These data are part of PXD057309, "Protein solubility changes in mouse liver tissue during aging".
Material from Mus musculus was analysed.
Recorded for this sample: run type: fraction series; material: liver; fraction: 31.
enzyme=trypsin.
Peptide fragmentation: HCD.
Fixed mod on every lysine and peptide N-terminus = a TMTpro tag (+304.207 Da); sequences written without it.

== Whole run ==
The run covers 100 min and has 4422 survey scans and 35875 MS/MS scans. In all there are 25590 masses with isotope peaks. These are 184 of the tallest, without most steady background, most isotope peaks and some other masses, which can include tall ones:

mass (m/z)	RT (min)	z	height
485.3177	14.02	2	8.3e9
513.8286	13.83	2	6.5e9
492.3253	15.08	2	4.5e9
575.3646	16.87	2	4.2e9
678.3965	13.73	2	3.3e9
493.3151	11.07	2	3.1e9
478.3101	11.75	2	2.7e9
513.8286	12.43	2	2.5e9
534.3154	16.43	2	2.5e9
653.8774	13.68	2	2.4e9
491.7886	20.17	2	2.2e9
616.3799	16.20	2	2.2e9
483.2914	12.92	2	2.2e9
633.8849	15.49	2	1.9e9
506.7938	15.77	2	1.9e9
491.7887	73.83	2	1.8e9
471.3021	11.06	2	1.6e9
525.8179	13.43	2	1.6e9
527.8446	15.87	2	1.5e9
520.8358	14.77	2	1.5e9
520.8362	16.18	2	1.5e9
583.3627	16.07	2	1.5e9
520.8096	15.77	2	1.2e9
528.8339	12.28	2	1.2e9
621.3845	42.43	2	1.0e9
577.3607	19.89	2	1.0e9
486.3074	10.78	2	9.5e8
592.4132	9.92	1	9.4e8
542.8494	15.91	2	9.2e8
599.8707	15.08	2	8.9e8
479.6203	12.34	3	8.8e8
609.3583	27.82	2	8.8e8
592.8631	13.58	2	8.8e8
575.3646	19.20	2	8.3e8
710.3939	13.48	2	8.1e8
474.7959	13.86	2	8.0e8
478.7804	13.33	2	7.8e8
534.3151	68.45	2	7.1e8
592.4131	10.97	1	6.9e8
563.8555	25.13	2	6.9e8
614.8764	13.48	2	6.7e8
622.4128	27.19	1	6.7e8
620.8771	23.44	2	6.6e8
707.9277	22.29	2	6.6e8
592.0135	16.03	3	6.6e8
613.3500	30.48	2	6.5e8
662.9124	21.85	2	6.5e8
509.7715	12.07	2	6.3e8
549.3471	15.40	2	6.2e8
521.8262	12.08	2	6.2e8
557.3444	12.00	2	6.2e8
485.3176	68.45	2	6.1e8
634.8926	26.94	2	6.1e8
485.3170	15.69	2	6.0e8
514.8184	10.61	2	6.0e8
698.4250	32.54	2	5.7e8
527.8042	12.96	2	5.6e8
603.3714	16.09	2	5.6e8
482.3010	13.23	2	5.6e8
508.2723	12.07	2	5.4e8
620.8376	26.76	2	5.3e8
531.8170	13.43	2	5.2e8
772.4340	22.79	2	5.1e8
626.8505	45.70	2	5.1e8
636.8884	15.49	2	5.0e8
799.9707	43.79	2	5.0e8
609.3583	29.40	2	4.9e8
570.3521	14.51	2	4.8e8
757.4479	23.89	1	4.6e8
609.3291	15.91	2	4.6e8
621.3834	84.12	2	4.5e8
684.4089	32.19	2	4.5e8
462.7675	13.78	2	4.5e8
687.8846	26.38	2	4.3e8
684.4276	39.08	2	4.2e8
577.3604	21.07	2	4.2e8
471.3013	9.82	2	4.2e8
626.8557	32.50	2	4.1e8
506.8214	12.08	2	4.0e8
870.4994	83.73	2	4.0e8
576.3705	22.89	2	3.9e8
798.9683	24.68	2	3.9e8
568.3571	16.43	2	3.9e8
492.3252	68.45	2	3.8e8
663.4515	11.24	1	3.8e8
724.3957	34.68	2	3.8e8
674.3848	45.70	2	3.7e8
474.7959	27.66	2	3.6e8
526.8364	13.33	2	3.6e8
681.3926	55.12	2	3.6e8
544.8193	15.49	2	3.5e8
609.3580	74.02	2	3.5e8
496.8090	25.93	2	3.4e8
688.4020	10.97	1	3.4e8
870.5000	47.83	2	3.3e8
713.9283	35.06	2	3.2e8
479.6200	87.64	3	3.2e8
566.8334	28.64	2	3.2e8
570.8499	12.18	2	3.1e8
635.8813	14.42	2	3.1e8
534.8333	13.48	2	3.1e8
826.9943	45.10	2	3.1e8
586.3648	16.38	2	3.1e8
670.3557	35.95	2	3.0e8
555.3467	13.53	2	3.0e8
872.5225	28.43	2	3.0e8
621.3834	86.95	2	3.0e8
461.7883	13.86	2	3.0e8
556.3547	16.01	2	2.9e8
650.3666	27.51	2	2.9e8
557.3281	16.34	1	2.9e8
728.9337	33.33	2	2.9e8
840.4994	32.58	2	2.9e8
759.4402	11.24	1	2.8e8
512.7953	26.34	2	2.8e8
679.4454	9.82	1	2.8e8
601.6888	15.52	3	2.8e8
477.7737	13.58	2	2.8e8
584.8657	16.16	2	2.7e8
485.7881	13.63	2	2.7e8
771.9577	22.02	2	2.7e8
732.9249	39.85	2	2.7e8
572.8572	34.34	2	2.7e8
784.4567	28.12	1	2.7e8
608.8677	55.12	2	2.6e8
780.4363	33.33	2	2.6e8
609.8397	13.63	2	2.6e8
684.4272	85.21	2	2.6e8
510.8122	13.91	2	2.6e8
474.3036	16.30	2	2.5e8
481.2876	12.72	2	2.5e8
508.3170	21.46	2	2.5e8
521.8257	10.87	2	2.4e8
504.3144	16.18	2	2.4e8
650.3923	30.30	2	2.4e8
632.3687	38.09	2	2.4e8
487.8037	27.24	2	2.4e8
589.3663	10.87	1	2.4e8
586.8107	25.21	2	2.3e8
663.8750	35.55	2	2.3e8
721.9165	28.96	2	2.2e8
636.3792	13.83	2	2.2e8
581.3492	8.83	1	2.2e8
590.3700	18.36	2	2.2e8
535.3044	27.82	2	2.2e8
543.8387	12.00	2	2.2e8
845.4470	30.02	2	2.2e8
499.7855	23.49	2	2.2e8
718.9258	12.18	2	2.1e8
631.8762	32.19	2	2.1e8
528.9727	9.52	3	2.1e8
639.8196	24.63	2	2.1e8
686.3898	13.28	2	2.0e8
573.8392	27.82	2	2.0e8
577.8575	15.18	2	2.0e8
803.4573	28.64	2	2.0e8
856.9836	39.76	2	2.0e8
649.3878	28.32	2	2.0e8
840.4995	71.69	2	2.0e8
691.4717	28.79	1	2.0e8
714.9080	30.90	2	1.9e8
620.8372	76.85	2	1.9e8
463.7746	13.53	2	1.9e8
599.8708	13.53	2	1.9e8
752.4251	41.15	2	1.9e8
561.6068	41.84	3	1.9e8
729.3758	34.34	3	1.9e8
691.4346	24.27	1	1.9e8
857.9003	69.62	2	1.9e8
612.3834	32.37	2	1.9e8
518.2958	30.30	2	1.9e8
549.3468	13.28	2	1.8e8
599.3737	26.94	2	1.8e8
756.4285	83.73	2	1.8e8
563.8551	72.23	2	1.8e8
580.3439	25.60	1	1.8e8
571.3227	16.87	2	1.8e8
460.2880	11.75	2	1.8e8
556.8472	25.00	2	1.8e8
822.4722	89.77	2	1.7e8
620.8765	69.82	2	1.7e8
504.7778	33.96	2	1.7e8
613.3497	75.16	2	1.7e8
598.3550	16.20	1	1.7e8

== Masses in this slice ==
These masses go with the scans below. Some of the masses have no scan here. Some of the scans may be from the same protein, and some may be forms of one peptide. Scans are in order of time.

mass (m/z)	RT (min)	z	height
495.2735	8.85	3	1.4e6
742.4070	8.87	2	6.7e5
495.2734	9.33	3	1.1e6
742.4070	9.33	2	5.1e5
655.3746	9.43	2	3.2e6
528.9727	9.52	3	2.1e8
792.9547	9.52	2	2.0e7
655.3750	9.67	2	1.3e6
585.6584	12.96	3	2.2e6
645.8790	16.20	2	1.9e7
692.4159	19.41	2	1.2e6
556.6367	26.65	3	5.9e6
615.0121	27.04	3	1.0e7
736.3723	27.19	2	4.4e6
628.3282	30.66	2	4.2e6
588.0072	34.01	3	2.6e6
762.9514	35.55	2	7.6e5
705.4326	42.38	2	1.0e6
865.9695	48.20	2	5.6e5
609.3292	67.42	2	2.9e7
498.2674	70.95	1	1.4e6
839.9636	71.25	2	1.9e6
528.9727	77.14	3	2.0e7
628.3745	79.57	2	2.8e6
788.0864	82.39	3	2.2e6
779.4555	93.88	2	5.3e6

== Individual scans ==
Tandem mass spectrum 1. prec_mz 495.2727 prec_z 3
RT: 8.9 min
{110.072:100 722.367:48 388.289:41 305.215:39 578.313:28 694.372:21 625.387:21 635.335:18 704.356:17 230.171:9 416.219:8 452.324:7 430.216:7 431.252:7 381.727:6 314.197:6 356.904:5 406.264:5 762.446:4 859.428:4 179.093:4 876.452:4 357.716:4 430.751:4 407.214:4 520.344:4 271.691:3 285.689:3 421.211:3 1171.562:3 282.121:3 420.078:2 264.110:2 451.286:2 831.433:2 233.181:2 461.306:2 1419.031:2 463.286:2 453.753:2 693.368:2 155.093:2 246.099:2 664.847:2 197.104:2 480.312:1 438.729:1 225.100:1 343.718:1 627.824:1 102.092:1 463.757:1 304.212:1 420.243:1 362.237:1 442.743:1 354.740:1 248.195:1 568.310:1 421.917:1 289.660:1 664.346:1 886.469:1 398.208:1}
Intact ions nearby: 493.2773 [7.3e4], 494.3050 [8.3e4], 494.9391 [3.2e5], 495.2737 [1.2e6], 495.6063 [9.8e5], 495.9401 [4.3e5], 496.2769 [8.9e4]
ID: TGDGSHKSS, 99%
Source protein: Stearoyl-CoA desaturase 4 (Scd4, Q6T707) (or a close relative)
Interpreted peaks: imm H = 110.072 | b5 = 722.367 | cleaved tag = 305.215 | b3 = 578.313 | a5 = 694.372 | y3 = 625.387 | b4 = 635.335 | b5-H2O = 704.356 | b6 2+ = 430.216 | y4 2+ = 381.727 | b1 = 406.264 | y4 = 762.446 | b6 = 859.428 | int. KS = 520.344 | b6-H2O 2+ = 421.211 | int. GSH = 282.121 | int. GSH-H2O = 264.110 | a6 = 831.433 | b2 = 463.286 | y6 2+ = 453.753 | int. SH-CO = 197.104 | int. SH = 225.100

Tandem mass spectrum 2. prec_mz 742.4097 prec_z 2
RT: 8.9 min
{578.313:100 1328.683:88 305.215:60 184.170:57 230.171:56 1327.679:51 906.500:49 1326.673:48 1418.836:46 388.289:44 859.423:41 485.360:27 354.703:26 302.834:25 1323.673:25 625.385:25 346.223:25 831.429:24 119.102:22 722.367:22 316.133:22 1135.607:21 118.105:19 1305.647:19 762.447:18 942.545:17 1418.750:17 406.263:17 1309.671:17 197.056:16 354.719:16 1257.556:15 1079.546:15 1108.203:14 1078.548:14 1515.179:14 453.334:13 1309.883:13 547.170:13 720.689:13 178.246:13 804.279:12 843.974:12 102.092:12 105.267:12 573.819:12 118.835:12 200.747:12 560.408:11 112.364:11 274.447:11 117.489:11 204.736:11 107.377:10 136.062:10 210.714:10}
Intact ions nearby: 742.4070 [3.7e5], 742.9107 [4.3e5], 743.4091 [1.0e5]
Same neutral mass as scan 1, at another charge and at about the same time. Shared peaks include scan 1's b1, b3, b5, b6, y3 and y4.
ID: TGDGSHKSS, 85%
Source protein: Stearoyl-CoA desaturase 4 (Scd4, Q6T707) (or a close relative)
Interpreted peaks: b3 = 578.313 | cleaved tag = 305.215 | y6 = 906.500 | b6 = 859.423 | y3 = 625.385 | a6 = 831.429 | b5 = 722.367 | y4 = 762.447 | b1 = 406.263 | y8 iso1 = 1079.546 | y8 = 1078.548

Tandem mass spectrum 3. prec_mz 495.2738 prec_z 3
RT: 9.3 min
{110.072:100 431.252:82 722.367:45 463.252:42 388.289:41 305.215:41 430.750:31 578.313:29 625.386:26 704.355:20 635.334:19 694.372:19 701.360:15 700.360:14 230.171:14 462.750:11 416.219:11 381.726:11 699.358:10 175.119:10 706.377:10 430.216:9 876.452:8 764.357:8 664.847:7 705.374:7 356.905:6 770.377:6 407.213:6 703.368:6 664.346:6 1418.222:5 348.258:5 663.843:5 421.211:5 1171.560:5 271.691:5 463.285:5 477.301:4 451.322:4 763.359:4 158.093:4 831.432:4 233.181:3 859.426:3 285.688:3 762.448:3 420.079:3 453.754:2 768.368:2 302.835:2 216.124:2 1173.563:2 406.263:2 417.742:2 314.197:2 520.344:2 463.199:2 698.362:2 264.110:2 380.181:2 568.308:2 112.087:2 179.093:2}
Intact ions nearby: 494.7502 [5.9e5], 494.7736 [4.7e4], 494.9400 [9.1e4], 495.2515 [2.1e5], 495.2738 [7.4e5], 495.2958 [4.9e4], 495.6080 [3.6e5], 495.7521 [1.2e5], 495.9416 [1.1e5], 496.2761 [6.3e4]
Same precursor as scan 1 and at about the same time. The peaks in common include that scan's b4, b5, b6, b6 2+, y3, y4, y4 2+ and y6 2+.
ID: TGDGSHKSS, 99%
Source protein: Stearoyl-CoA desaturase 4 (Scd4, Q6T707) (or a close relative)
Interpreted peaks: imm H = 110.072 | b5 = 722.367 | cleaved tag = 305.215 | b3 = 578.313 | y3 = 625.386 | b5-H2O = 704.355 | b4 = 635.334 | a5 = 694.372 | y4 2+ = 381.726 | b6 2+ = 430.216 | b6-H2O 2+ = 421.211 | b2 = 463.285 | a6 = 831.432 | b6 = 859.426 | y4 = 762.448 | y6 2+ = 453.754 | y6 3+ = 302.835 | b1 = 406.263

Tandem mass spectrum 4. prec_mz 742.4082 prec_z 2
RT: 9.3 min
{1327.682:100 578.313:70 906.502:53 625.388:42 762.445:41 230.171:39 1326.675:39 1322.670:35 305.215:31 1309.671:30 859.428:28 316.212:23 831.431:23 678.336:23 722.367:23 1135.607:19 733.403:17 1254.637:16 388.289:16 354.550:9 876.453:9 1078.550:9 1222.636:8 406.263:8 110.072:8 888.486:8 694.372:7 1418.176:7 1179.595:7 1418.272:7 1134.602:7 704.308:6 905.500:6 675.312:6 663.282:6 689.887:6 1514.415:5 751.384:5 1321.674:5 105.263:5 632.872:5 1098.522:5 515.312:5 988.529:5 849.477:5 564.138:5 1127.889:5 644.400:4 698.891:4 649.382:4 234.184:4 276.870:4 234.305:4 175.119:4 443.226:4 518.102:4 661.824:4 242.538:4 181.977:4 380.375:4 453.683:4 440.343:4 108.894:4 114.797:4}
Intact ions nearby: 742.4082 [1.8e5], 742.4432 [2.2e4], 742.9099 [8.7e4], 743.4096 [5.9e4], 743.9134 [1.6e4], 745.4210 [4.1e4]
The same neutral mass as scan 3, in a different charge state and at about the same time. Recurring here: scan 3's b1, b3, b5, b6, y3 and y4.
ID: TGDGSHKSS, 98%
Source protein: Stearoyl-CoA desaturase 4 (Scd4, Q6T707) (or a close relative)
Interpreted peaks: b3 = 578.313 | y6 = 906.502 | y3 = 625.388 | y4 = 762.445 | cleaved tag = 305.215 | b6 = 859.428 | a6 = 831.431 | b5 = 722.367 | precursor-H2O 2+ = 733.403 | y8 = 1078.550 | b1 = 406.263 | imm H = 110.072 | y6-H2O = 888.486 | a5 = 694.372 | b8 2+ = 689.887 | y5 = 849.477

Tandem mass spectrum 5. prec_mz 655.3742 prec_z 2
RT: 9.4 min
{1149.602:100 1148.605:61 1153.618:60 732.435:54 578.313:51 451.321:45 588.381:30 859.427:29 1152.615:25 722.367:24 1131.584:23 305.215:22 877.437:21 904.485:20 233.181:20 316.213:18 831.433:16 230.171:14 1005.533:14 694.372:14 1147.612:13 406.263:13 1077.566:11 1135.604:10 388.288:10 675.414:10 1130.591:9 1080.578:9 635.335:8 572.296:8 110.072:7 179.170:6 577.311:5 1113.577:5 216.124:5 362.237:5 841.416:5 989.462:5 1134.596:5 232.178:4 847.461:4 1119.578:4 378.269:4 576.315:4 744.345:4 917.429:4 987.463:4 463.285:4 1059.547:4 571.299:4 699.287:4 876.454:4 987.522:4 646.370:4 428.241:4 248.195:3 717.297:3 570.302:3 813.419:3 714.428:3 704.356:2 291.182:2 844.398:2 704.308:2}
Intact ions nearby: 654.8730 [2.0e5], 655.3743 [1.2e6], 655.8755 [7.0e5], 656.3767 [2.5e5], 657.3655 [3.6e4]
Against scan 1, this peptide measures about 174.06 Da lighter. Recurring here: scan 1's b1, b2, b3, b4, b5 and b6. Shifted by that mass: scan 1's y3 to 451.321 (y1 here), y4 to 588.381 (y2 here).
ID: TGDGSHK, 99%
Source protein: Stearoyl-CoA desaturase 4 (Scd4, Q6T707) (or a close relative)
Interpreted peaks: y4 = 732.435 | b3 = 578.313 | y1 = 451.321 | y2 = 588.381 | b6 = 859.427 | b5 = 722.367 | cleaved tag = 305.215 | y6 = 904.485 | a6 = 831.433 | a5 = 694.372 | b1 = 406.263 | y3 = 675.414 | b4 = 635.335 | imm H = 110.072 | b6-H2O = 841.416 | y5 = 847.461 | a1 = 378.269 | b2 = 463.285 | precursor-H2O 2+ = 646.370 | y4-H2O = 714.428 | b5-H2O = 704.356

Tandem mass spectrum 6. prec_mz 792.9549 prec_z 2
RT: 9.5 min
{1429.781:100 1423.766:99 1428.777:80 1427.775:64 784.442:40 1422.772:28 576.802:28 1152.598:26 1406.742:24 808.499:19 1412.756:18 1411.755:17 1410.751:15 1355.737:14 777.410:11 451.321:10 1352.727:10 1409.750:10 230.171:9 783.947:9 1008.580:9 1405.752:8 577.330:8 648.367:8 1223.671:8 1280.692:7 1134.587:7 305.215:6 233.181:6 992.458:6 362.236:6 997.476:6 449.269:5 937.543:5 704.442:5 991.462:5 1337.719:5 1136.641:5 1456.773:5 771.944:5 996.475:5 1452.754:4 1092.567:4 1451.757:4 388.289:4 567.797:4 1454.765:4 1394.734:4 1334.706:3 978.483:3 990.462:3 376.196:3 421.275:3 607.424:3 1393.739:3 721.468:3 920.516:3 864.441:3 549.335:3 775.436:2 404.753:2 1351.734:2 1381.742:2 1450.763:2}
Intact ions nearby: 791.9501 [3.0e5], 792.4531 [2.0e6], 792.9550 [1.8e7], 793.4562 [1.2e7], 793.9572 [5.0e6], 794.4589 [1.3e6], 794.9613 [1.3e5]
ID: GSQAESNRK, 99%
Source protein: Long-chain fatty acid transport protein 5 (Slc27a5, Q4LDG0)
Interpreted peaks: precursor-NH3 2+ = 784.442 | y4 = 808.499 | b5 = 777.410 | y1 = 451.321 | precursor-H2O 2+ = 783.947 | y6 = 1008.580 | b3 = 577.330 | b4 = 648.367 | y8 = 1223.671 | b8 = 1134.587 | cleaved tag = 305.215 | b1 = 362.236 | b2 = 449.269 | y5 = 937.543 | y3-NH3 = 704.442 | y7 = 1136.641 | b8 2+ = 567.797 | b7 = 978.483 | a2 = 421.275 | y2 = 607.424 | y3 = 721.468 | y5-NH3 = 920.516 | b6 = 864.441 | a3 = 549.335 | y4 2+ = 404.753

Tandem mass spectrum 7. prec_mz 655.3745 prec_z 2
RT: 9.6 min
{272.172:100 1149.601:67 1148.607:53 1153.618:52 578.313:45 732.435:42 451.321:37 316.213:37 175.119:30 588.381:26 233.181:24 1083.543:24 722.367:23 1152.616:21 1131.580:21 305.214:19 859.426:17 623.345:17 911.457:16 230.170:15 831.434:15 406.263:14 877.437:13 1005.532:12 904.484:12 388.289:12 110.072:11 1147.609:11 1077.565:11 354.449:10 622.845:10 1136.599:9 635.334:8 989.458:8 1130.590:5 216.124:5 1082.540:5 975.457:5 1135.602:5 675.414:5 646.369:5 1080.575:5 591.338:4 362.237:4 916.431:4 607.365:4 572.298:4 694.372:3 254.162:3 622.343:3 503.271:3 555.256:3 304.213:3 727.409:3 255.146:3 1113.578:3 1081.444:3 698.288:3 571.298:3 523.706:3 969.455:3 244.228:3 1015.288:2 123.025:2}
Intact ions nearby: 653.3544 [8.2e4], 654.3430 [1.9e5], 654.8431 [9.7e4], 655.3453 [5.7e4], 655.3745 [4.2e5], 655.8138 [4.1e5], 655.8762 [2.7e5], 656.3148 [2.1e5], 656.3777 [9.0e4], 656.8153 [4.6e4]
The same precursor as scan 5 and at about the same time. Shared peaks include scan 5's b4, b5, b6, y1, y2, y3, y4 and y6.
ID: TGDGSHK, 99%
Source protein: Stearoyl-CoA desaturase 4 (Scd4, Q6T707) (or a close relative)
Interpreted peaks: b3 = 578.313 | y4 = 732.435 | y1 = 451.321 | y2 = 588.381 | b5 = 722.367 | cleaved tag = 305.214 | b6 = 859.426 | a6 = 831.434 | b1 = 406.263 | y6 = 904.484 | imm H = 110.072 | b4 = 635.334 | y3 = 675.414 | precursor-H2O 2+ = 646.369 | a5 = 694.372

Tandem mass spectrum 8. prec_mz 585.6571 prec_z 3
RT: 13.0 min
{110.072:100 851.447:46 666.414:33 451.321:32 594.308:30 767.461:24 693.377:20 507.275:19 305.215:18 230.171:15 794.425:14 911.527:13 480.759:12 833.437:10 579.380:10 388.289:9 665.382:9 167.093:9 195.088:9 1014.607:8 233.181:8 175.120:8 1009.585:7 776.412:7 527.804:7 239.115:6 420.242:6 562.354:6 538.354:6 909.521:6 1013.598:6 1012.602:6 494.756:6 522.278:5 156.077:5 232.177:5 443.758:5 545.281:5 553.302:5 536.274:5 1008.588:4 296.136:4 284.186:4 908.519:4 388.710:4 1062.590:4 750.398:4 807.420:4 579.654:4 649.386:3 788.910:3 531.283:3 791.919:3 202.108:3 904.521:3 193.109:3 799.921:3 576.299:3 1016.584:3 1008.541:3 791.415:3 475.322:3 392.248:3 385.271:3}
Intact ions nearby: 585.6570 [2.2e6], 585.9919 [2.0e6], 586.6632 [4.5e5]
ID: SDSVTGHTSQK, 99%
Source protein: Dual E2 ubiquitin-conjugating enzyme/E3 ubiquitin-protein ligase BIRC6 (Birc6, O88738)
Interpreted peaks: imm H = 110.072 | b6 = 851.447 | y3 = 666.414 | y1 = 451.321 | b3 = 594.308 | y4 = 767.461 | b4 = 693.377 | b2 = 507.275 | cleaved tag = 305.215 | b5 = 794.425 | b6-H2O = 833.437 | y2 = 579.380 | a4 = 665.382 | int. GH-CO = 167.093 | int. GH = 195.088 | b5-H2O = 776.412 | int. HT = 239.115 | y2-NH3 = 562.354 | b7 2+ = 494.756 | y5-H2O 2+ = 443.758 | b8 2+ = 545.281 | b8-H2O 2+ = 536.274 | int. TGH = 296.136 | y7 = 1062.590 | precursor-H2O 3+ = 579.654 | y3-NH3 = 649.386 | y5 = 904.521 | b3-H2O = 576.299 | b1 = 392.248

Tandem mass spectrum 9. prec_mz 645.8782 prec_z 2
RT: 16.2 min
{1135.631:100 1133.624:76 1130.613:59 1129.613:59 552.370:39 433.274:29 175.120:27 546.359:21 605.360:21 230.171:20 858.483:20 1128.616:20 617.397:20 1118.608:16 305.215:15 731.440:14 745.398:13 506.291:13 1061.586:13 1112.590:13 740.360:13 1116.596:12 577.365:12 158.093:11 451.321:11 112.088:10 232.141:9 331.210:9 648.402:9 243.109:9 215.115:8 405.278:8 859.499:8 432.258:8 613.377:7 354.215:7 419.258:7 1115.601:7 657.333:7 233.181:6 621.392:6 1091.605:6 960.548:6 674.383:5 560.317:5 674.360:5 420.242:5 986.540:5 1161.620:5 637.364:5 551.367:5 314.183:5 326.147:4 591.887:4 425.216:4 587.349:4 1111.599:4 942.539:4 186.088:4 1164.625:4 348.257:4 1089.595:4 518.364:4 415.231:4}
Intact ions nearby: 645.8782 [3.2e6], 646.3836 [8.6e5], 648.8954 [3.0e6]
ID: QLANQTVGR, 99%
Source protein: Rho GTPase-activating protein 17 (Arhgap17, Q3UIA2) (or a close relative)
Interpreted peaks: b1 = 433.274 | y1 = 175.120 | b2 = 546.359 | y8 = 858.483 | b3 = 617.397 | cleaved tag = 305.215 | b4 = 731.440 | y7 = 745.398 | y1-NH3 = 158.093 | imm R-NH3 = 112.088 | y2 = 232.141 | y3 = 331.210 | y2-NH3 = 215.115 | a1 = 405.278 | b5 = 859.499 | y4 = 432.258 | y6-NH3 = 657.333 | b6 = 960.548 | y5 = 560.317 | y6 = 674.360 | precursor-NH3 2+ = 637.364 | y3-NH3 = 314.183 | b6-H2O = 942.539 | a2 = 518.364 | y4-NH3 = 415.231

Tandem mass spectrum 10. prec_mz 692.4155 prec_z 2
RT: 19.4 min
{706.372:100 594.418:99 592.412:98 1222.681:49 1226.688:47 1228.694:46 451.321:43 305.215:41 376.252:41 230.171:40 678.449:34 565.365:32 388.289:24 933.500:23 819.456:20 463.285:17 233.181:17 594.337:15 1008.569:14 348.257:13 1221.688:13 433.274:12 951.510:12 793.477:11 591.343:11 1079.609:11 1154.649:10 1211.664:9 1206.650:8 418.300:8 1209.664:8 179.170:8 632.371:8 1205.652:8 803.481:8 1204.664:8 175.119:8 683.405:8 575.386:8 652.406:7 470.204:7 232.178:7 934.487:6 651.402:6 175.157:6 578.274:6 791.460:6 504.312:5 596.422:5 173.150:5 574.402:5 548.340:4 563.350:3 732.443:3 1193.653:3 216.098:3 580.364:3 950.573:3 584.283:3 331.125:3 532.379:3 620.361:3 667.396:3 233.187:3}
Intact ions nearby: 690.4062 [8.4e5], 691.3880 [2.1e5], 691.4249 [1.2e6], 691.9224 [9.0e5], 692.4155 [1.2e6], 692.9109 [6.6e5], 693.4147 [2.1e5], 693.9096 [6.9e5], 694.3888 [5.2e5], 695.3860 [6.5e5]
ID: ASQDINK, 90%
Source protein: Anti-CEA 79 single chain Fv (Q921A6)
Interpreted peaks: b4 = 706.372 | y1 = 451.321 | cleaved tag = 305.215 | b1 = 376.252 | y3 = 678.449 | y2 = 565.365 | b6 = 933.500 | b5 = 819.456 | b2 = 463.285 | y6 = 1008.569 | a1 = 348.257 | y4 = 793.477 | b3 = 591.343 | precursor-H2O 2+ = 683.405 | a5 = 791.460 | y2-NH3 = 548.340 | a3 = 563.350 | int. SQD = 331.125

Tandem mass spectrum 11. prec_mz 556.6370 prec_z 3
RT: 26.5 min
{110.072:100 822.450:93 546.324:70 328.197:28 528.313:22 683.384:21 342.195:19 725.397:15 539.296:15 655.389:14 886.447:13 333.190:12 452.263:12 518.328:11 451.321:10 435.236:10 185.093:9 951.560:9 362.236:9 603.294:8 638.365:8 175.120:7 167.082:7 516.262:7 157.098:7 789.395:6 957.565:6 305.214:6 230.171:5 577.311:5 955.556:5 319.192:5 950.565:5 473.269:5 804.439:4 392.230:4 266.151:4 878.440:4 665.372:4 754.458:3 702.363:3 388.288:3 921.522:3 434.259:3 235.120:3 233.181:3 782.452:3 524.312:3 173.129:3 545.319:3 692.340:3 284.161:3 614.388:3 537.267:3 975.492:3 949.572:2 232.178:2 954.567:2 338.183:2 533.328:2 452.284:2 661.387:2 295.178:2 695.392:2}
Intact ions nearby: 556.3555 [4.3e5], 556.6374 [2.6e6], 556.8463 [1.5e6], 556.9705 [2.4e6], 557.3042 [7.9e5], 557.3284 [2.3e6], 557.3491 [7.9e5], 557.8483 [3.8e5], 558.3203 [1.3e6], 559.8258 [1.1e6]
ID: GPSHVPSVSPPM[Oxidation]R, 99%
Source protein: Basement membrane-specific heparan sulfate proteoglycan core protein (Hspg2, E9PZ16)
Interpreted peaks: imm H = 110.072 | y8-CH4SO = 822.450 | b3 = 546.324 | b3-H2O = 528.313 | b4 = 683.384 | b4 2+ = 342.195 | y7-CH4SO = 725.397 | y5-CH4SO = 539.296 | a4 = 655.389 | y8 = 886.447 | b4-H2O 2+ = 333.190 | y4-CH4SO = 452.263 | a3 = 518.328 | int. PS = 185.093 | b1 = 362.236 | y5 = 603.294 | y6-CH4SO = 638.365 | y1 = 175.120 | int. PS-H2O = 167.082 | y4 = 516.262 | int. PS-CO = 157.098 | y7 = 789.395 | cleaved tag = 305.214 | int. VPS-H2O = 266.151 | b4-H2O = 665.372 | a5 = 754.458 | y6 = 702.363 | y9-CH4SO = 921.522 | b5 = 782.452 | int. VPS = 284.161

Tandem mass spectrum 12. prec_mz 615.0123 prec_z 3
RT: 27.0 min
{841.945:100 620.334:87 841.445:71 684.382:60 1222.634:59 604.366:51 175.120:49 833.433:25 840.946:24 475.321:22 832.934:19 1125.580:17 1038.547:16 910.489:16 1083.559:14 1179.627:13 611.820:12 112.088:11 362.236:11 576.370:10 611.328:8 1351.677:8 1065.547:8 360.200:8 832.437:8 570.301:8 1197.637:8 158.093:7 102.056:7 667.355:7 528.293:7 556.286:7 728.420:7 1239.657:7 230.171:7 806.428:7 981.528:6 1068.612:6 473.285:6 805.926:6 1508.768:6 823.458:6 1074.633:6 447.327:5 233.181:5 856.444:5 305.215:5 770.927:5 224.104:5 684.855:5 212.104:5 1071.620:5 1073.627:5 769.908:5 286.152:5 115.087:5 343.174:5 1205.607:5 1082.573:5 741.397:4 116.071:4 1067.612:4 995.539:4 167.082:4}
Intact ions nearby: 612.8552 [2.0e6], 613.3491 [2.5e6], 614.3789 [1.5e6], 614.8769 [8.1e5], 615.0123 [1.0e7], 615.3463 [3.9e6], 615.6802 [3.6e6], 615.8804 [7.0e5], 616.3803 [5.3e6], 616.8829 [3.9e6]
ID: GLEPSGASRPNLGQR, 99%
Source protein: Protein FAM83H (Fam83h, Q148V8)
Interpreted peaks: y12 2+ = 620.334 | y6 = 684.382 | y12-NH3 = 1222.634 | b3 = 604.366 | y1 = 175.120 | b2 = 475.321 | y11-NH3 = 1125.580 | y10-NH3 = 1038.547 | y8-NH3 = 910.489 | y12-NH3 2+ = 611.820 | imm R-NH3 = 112.088 | b1 = 362.236 | a3 = 576.370 | y12-H2O 2+ = 611.328 | y13-NH3 = 1351.677 | y3 = 360.200 | y5-NH3 = 570.301 | y1-NH3 = 158.093 | imm E = 102.056 | y6-NH3 = 667.355 | y10 2+ = 528.293 | int. PSGASR = 556.286 | y12 = 1239.657 | y9-NH3 = 981.528 | y4 = 473.285 | y7-NH3 = 823.458 | a2 = 447.327 | cleaved tag = 305.215 | b13 2+ = 770.927 | y13 2+ = 684.855 | int. PN = 212.104 | y2-NH3 = 286.152 | y3-NH3 = 343.174 | y14 2+ = 741.397

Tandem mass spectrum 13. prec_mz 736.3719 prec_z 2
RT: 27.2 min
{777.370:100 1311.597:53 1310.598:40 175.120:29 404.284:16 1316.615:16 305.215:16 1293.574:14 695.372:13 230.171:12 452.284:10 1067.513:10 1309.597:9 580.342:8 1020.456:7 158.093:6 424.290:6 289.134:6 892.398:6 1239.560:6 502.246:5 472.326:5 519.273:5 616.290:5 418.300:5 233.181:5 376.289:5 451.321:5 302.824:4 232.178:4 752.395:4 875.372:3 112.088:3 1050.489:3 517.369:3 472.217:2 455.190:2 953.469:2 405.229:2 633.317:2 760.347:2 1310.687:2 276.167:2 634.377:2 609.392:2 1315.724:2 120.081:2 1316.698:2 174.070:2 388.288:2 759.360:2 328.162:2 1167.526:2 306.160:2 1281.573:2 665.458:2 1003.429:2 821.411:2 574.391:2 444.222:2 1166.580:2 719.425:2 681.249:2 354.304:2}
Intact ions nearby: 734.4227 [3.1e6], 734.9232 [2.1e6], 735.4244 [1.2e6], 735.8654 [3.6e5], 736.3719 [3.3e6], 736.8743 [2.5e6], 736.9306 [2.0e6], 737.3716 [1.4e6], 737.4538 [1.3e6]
ID: FQDGSNNVMR, 99%
Source protein: Inositol 1,4,5-trisphosphate-gated calcium channel ITPR2 (Itpr2, Q9Z329)
Interpreted peaks: y7 = 777.370 | y1 = 175.120 | cleaved tag = 305.215 | b3 = 695.372 | b1 = 452.284 | b7 = 1067.513 | b2 = 580.342 | y9 = 1020.456 | y1-NH3 = 158.093 | a1 = 424.290 | y2-NH3 = 289.134 | y8 = 892.398 | y4-NH3 = 502.246 | y4 = 519.273 | y5-NH3 = 616.290 | b4 = 752.395 | y8-NH3 = 875.372 | imm R-NH3 = 112.088 | b7-NH3 = 1050.489 | b6 = 953.469 | y3 = 405.229 | y5 = 633.317 | y7-NH3 = 760.347 | imm F = 120.081 | y7-H2O = 759.360 | int. NNV = 328.162 | y2 = 306.160 | y9-NH3 = 1003.429 | b5-H2O = 821.411 | b8 = 1166.580

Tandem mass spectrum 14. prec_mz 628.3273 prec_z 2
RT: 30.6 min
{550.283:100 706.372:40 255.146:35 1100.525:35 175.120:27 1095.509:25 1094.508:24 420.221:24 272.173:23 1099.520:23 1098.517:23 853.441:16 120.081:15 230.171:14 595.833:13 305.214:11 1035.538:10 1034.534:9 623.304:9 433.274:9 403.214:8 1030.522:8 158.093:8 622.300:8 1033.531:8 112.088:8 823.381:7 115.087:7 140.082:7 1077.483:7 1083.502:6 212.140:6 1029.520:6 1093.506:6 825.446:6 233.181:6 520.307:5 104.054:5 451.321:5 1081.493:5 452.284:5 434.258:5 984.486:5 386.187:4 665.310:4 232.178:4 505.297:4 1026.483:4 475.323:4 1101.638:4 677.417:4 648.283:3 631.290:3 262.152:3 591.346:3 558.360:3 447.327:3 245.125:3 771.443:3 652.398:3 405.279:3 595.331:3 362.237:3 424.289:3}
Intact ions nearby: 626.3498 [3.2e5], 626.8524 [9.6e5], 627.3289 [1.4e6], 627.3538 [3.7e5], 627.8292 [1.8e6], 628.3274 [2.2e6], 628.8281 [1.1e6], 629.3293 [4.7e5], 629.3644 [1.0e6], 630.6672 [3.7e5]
ID: QSADFMPR, 99%
Source protein: Atypical kinase COQ8B, mitochondrial (Coq8b, Q566J8)
Interpreted peaks: y4 = 550.283 | b4 = 706.372 | y2-NH3 = 255.146 | y1 = 175.120 | y2 = 272.173 | b5 = 853.441 | imm F = 120.081 | cleaved tag = 305.214 | b1 = 433.274 | y3 = 403.214 | y1-NH3 = 158.093 | imm R-NH3 = 112.088 | y7 = 823.381 | a5 = 825.446 | b2 = 520.307 | imm M = 104.054 | b6 = 984.486 | y3-NH3 = 386.187 | y5 = 665.310 | y5-NH3 = 648.283 | b3 = 591.346 | a1 = 405.279

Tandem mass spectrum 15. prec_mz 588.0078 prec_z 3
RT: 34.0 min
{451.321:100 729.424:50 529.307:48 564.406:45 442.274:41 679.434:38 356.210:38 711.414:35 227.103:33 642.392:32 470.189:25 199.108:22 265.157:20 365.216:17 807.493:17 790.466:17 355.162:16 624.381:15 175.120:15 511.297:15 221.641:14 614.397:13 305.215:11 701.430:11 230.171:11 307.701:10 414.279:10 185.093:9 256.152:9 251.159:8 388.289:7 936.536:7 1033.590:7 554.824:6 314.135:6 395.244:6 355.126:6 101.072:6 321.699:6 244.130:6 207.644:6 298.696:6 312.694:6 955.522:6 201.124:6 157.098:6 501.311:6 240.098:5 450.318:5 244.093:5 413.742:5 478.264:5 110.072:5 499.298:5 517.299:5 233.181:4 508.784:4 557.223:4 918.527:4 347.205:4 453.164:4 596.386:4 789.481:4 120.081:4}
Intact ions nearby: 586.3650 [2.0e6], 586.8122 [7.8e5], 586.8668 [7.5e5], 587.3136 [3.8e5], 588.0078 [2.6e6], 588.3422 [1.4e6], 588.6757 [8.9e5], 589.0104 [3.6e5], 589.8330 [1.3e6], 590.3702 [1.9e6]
ID: HSLSPEQDIK, 99%
Source protein: Acyl-coenzyme A thioesterase 9, mitochondrial (Acot9, Q9R0X4) (or a close relative)
Interpreted peaks: y1 = 451.321 | b4 = 729.424 | b2 = 529.307 | y2 = 564.406 | b1 = 442.274 | y3 = 679.434 | b4-H2O 2+ = 356.210 | b4-H2O = 711.414 | int. PE = 227.103 | b3 = 642.392 | int. PEQD = 470.189 | int. PE-CO = 199.108 | b2 2+ = 265.157 | b4 2+ = 365.216 | y4 = 807.493 | y4-NH3 = 790.466 | int. PEQ = 355.162 | b3-H2O = 624.381 | b2-H2O = 511.297 | b1 2+ = 221.641 | a3 = 614.397 | cleaved tag = 305.215 | a4 = 701.430 | a1 = 414.279 | int. SP = 185.093 | b2-H2O 2+ = 256.152 | y5 = 936.536 | y6 = 1033.590 | int. SPE = 314.135 | y4-H2O 2+ = 395.244 | imm Q = 101.072 | b3 2+ = 321.699 | b3-H2O 2+ = 312.694 | b6 = 955.522 | int. SL = 201.124 | int. SP-CO = 157.098 | a2 = 501.311 | int. QD = 244.093 | b5 2+ = 413.742 | b6 2+ = 478.264 | imm H = 110.072 | y6 2+ = 517.299 | y6-NH3 2+ = 508.784 | y5-H2O = 918.527 | y4-H2O = 789.481

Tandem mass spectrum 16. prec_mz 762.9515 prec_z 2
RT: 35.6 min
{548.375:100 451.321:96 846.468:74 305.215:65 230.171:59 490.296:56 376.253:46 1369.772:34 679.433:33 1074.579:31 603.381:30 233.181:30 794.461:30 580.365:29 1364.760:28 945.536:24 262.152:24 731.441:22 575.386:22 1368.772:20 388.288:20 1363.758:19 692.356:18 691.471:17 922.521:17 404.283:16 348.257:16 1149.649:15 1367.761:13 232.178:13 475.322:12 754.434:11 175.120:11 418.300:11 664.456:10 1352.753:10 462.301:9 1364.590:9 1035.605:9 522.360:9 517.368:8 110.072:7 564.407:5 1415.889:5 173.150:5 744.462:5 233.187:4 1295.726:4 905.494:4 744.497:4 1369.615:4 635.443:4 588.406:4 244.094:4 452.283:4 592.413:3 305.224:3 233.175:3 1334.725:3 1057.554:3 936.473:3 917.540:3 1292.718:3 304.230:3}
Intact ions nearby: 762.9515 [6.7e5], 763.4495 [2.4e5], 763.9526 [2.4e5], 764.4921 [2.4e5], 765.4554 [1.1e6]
ID: ANIQDVEK, 99%
Source protein: High mobility group nucleosome-binding domain-containing protein 5 (Hmgn5, Q9JL35)
Interpreted peaks: y1 = 451.321 | b5 = 846.468 | cleaved tag = 305.215 | b2 = 490.296 | b1 = 376.253 | y3 = 679.433 | b7 = 1074.579 | b3 = 603.381 | y4 = 794.461 | y2 = 580.365 | b6 = 945.536 | b4 = 731.441 | a3 = 575.386 | y5 = 922.521 | a1 = 348.257 | y7 = 1149.649 | precursor-NH3 2+ = 754.434 | a2 = 462.301 | y6 = 1035.605 | y5-NH3 = 905.494 | int. QD = 244.094 | b7-NH3 = 1057.554 | a6 = 917.540

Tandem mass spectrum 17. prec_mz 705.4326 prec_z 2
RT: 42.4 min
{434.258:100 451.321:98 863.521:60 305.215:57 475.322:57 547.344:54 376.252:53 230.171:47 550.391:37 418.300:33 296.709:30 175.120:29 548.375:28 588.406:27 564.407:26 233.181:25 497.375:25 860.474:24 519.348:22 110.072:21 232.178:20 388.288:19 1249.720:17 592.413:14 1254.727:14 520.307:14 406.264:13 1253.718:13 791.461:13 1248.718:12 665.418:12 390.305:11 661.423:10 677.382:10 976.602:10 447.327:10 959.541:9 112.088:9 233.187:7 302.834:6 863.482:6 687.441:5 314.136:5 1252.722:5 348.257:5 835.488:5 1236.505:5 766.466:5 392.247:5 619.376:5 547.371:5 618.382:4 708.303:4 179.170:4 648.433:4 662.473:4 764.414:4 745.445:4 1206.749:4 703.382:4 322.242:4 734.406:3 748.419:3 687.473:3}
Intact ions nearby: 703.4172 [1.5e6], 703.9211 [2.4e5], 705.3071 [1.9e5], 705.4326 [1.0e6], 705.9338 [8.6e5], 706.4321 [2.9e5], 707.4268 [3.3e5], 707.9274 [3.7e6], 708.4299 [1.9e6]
ID: EIPTDVK, 99%
Source protein: Transmembrane protein 131 (Tmem131, O70472)
Interpreted peaks: b1 = 434.258 | y1 = 451.321 | y5 = 863.521 | cleaved tag = 305.215 | b2 = 547.344 | y2 = 550.391 | b5 = 860.474 | a2 = 519.348 | a1 = 406.264 | y3 = 665.418 | y6 = 976.602 | b6 = 959.541 | int. PTD = 314.136 | y4 = 766.466 | b4 = 745.445

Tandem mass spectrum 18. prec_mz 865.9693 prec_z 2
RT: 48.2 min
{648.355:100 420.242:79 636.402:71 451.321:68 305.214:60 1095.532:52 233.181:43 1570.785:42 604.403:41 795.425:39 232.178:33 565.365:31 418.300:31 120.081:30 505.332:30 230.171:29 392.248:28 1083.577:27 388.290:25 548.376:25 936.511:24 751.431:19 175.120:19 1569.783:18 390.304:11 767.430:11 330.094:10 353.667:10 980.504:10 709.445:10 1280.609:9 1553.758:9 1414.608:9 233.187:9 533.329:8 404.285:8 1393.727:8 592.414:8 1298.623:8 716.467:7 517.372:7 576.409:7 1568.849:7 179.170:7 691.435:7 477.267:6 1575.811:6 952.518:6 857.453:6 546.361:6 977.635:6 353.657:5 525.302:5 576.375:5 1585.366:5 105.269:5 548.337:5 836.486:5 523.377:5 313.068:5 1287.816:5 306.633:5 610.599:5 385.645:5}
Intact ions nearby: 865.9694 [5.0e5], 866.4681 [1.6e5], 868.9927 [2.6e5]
ID: DLDFANDANK, 99%
Source protein: Inositol 1,4,5-trisphosphate-gated calcium channel ITPR2 (Itpr2, Q9Z329)
Interpreted peaks: b3 = 648.355 | b1 = 420.242 | y3 = 636.402 | y1 = 451.321 | cleaved tag = 305.214 | b7 = 1095.532 | b4 = 795.425 | y2 = 565.365 | imm F = 120.081 | a2 = 505.332 | a1 = 392.248 | y7 = 1083.577 | y6 = 936.511 | y4 = 751.431 | a4 = 767.430 | b6 = 980.504 | b9 = 1280.609 | b2 = 533.329 | precursor-NH3 2+ = 857.453 | y2-NH3 = 548.337

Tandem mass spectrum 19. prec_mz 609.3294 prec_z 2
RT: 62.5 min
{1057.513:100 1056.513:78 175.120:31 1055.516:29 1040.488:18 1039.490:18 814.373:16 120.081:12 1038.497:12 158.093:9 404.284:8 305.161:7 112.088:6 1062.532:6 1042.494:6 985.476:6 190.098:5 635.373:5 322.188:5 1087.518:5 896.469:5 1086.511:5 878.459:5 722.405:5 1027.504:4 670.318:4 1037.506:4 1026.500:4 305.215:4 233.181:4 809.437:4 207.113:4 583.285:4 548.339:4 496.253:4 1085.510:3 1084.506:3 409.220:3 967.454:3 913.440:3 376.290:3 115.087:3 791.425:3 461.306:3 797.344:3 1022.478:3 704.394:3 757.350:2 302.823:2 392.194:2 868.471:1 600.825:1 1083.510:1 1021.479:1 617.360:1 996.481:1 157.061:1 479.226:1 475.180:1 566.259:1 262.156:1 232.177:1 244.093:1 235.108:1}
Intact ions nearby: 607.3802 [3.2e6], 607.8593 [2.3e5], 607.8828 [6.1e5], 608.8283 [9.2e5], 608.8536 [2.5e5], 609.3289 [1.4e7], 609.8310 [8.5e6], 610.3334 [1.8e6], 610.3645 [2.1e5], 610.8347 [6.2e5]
ID: VGSSSSSFR, 99%
Source protein: Keratin, type II cytoskeletal 8 (Krt8, P11679) (or a close relative)
Interpreted peaks: y1 = 175.120 | y8 = 814.373 | imm F = 120.081 | y1-NH3 = 158.093 | b1 = 404.284 | y2-NH3 = 305.161 | imm R-NH3 = 112.088 | b4 = 635.373 | y2 = 322.188 | b7 = 896.469 | b7-H2O = 878.459 | b5 = 722.405 | y6 = 670.318 | cleaved tag = 305.215 | b6 = 809.437 | y5 = 583.285 | b3 = 548.339 | y4 = 496.253 | y3 = 409.220 | a1 = 376.290 | b6-H2O = 791.425 | b2 = 461.306 | y8-NH3 = 797.344 | b5-H2O = 704.394 | y7 = 757.350 | y3-NH3 = 392.194 | a7 = 868.471 | b4-H2O = 617.360 | y4-NH3 = 479.226 | y5-NH3 = 566.259

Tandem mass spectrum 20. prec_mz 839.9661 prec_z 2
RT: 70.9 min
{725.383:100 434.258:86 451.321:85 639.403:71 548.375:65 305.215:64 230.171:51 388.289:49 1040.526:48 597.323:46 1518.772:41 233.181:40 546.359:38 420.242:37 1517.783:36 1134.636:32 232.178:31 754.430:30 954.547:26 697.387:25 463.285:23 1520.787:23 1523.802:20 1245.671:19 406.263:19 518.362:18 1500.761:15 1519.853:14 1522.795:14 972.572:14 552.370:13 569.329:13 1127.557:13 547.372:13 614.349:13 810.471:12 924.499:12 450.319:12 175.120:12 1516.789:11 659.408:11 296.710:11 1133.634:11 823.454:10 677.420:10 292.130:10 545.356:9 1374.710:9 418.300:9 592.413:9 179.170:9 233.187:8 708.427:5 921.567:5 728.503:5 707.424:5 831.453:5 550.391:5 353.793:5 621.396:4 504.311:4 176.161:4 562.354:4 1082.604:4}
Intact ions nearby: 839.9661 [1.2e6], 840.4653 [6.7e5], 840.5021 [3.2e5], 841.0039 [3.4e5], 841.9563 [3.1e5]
ID: EYQLSDSTK, 99%
Source protein: Guanine nucleotide-binding protein G(q) subunit alpha (Gnaq, P21279)
Interpreted peaks: b3 = 725.383 | b1 = 434.258 | y1 = 451.321 | y3 = 639.403 | cleaved tag = 305.215 | b6 = 1040.526 | b2 = 597.323 | y4 = 754.430 | y6 = 954.547 | a3 = 697.387 | y8 = 1245.671 | a1 = 406.263 | y2 = 552.370 | a2 = 569.329 | b7 = 1127.557 | y5-H2O = 823.454 | int. YQ = 292.130 | precursor-NH3 2+ = 831.453 | y3-H2O = 621.396 | y7 = 1082.604

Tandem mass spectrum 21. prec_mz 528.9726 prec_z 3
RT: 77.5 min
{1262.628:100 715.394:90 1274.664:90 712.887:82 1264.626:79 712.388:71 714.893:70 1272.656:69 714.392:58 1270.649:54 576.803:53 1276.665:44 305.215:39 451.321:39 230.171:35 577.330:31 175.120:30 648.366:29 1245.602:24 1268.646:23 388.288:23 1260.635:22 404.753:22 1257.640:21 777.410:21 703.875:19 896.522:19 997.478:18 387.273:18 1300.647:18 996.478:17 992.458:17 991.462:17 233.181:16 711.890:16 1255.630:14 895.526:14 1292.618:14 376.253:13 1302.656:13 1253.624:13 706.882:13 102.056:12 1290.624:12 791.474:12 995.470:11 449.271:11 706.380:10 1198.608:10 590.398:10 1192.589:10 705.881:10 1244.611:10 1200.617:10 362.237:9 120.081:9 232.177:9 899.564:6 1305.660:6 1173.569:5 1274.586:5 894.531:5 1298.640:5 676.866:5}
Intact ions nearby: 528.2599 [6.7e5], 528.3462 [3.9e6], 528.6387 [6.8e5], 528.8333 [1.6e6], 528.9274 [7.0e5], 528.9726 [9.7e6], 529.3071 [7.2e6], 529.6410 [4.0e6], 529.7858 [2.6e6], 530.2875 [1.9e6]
Same neutral mass as scan 6, in a different charge state, but 68 min later. Shared peaks include that scan's b1, b2, b3, b4, b5, y1 and y4 2+.
ID: GSQAESNRK, 90%
Source protein: Long-chain fatty acid transport protein 5 (Slc27a5, Q4LDG0)
Interpreted peaks: cleaved tag = 305.215 | y1 = 451.321 | b3 = 577.330 | b4 = 648.366 | y4 2+ = 404.753 | b5 = 777.410 | imm E = 102.056 | y4-NH3 = 791.474 | b2 = 449.271 | y2-NH3 = 590.398 | b1 = 362.237

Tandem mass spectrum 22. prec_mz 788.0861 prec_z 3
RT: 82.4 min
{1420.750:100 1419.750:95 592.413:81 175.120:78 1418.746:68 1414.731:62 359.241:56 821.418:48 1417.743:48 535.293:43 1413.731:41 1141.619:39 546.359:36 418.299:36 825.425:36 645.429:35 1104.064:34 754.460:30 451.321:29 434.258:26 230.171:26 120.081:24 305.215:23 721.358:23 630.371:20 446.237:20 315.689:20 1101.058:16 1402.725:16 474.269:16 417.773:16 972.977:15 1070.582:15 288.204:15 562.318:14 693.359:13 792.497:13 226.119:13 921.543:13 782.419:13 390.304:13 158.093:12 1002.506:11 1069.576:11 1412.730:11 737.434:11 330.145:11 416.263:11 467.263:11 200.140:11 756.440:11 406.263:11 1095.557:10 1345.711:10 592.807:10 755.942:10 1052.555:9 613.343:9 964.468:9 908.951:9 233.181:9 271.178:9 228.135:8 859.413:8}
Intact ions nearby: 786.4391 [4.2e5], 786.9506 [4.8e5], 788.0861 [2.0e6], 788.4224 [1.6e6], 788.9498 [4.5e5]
ID: IQVFEGAEDNLPDRDALR, 99%
Source protein: Glycerate kinase (Glyctk, A0A0R4J1H2)
Interpreted peaks: y1 = 175.120 | y3 = 359.241 | y9 2+ = 535.293 | b2 = 546.359 | b1 = 418.299 | y7-NH3 = 825.425 | b3 = 645.429 | imm F = 120.081 | cleaved tag = 305.215 | y13 2+ = 721.358 | y5 = 630.371 | y5 2+ = 315.689 | y4 = 474.269 | y17 2+ = 972.977 | y2 = 288.204 | b4 = 792.497 | b5 = 921.543 | a1 = 390.304 | y1-NH3 = 158.093 | b15 2+ = 1002.506 | y9 = 1069.576 | y10 2+ = 592.807 | y9-NH3 = 1052.555 | y5-NH3 = 613.343 | y17-NH3 2+ = 964.468 | y16 2+ = 908.951 | y2-NH3 = 271.178 | y15 2+ = 859.413

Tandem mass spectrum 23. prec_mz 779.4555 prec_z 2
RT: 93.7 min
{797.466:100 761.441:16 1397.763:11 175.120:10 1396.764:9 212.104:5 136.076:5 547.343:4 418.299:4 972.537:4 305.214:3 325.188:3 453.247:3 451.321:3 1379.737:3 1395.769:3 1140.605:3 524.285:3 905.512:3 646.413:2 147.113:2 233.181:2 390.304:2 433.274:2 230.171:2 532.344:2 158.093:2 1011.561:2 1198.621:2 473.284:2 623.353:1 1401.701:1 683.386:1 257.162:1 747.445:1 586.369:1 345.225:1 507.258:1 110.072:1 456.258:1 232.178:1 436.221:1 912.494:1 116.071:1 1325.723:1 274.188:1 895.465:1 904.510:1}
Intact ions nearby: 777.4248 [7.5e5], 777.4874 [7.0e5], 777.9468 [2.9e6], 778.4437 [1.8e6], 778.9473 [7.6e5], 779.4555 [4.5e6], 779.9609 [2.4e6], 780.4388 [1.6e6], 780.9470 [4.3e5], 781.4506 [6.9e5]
ID: LEVDPNIQAVR, 99%
Source protein: Keratin, type II cytoskeletal 8 (Krt8, P11679) (or a close relative)
Interpreted peaks: y7 = 797.466 | b4 = 761.441 | y1 = 175.120 | int. PN = 212.104 | b2 = 547.343 | b1 = 418.299 | b6 = 972.537 | cleaved tag = 305.214 | int. PNI = 325.188 | int. PNIQ = 453.247 | y10 = 1140.605 | int. PNIQA = 524.285 | b3 = 646.413 | a1 = 390.304 | y1-NH3 = 158.093 | y9 = 1011.561 | y4 = 473.284 | int. PNIQAV = 623.353 | y6-NH3 = 683.386 | y2-NH3 = 257.162 | y5 = 586.369 | y3 = 345.225 | y4-NH3 = 456.258 | y8 = 912.494 | y2 = 274.188 | y8-NH3 = 895.465

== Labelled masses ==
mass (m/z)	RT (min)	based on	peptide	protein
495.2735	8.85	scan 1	TGDGSHKSS	Scd4 (or a close relative)
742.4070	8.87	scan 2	TGDGSHKSS	Scd4 (or a close relative)
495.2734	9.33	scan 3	TGDGSHKSS	Scd4 (or a close relative)
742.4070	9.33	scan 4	TGDGSHKSS	Scd4 (or a close relative)
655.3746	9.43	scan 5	TGDGSHK	Scd4 (or a close relative)
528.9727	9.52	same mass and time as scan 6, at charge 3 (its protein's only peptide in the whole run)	GSQAESNRK	Slc27a5 (rests on one peptide)
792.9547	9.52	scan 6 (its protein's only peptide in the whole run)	GSQAESNRK	Slc27a5 (rests on one peptide)
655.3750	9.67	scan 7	TGDGSHK	Scd4 (or a close relative)
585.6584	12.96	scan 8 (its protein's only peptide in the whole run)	SDSVTGHTSQK	Birc6 (rests on one peptide)
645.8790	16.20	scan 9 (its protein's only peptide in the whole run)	QLANQTVGR	Arhgap17 (or a close relative) (rests on one peptide)
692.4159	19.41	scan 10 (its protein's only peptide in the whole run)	ASQDINK	Anti-CEA 79 single chain Fv (Q921A6) (rests on one peptide)
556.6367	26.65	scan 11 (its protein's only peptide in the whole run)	GPSHVPSVSPPM[Oxidation]R	Hspg2 (rests on one peptide)
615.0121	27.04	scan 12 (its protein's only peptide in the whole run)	GLEPSGASRPNLGQR	Fam83h (rests on one peptide)
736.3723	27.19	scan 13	FQDGSNNVMR	Itpr2
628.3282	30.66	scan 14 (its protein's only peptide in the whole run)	QSADFMPR	Coq8b (rests on one peptide)
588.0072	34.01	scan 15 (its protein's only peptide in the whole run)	HSLSPEQDIK	Acot9 (or a close relative) (rests on one peptide)
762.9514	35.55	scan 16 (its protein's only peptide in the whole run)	ANIQDVEK	Hmgn5 (rests on one peptide)
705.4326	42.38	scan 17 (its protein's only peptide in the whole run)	EIPTDVK	Tmem131 (rests on one peptide)
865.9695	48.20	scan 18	DLDFANDANK	Itpr2
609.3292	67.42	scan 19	VGSSSSSFR	Krt8 (or a close relative)
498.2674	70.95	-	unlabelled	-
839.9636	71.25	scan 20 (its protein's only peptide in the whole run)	EYQLSDSTK	Gnaq (rests on one peptide)
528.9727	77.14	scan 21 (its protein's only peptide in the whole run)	GSQAESNRK	Slc27a5 (rests on one peptide)
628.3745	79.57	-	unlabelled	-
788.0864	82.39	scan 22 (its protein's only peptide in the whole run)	IQVFEGAEDNLPDRDALR	Glyctk (rests on one peptide)
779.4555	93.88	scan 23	LEVDPNIQAVR	Krt8 (or a close relative)

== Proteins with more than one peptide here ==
- Scans 1, 2, 3, 4, 5 and 7: 2 peptides of Stearoyl-CoA desaturase 4 (Scd4, Q6T707). These scans cover residues 345-353 of its 353 residues. Each could also come from a close relative.
- Scans 13 and 18: 2 peptides of Inositol 1,4,5-trisphosphate-gated calcium channel ITPR2 (Itpr2, Q9Z329). These scans cover residues 441-450 and 910-919 of its 2701 residues.
- Scans 19 and 23: 2 peptides of Keratin, type II cytoskeletal 8 (Krt8, P11679). These scans cover residues 41-49 and 84-94 of its 490 residues.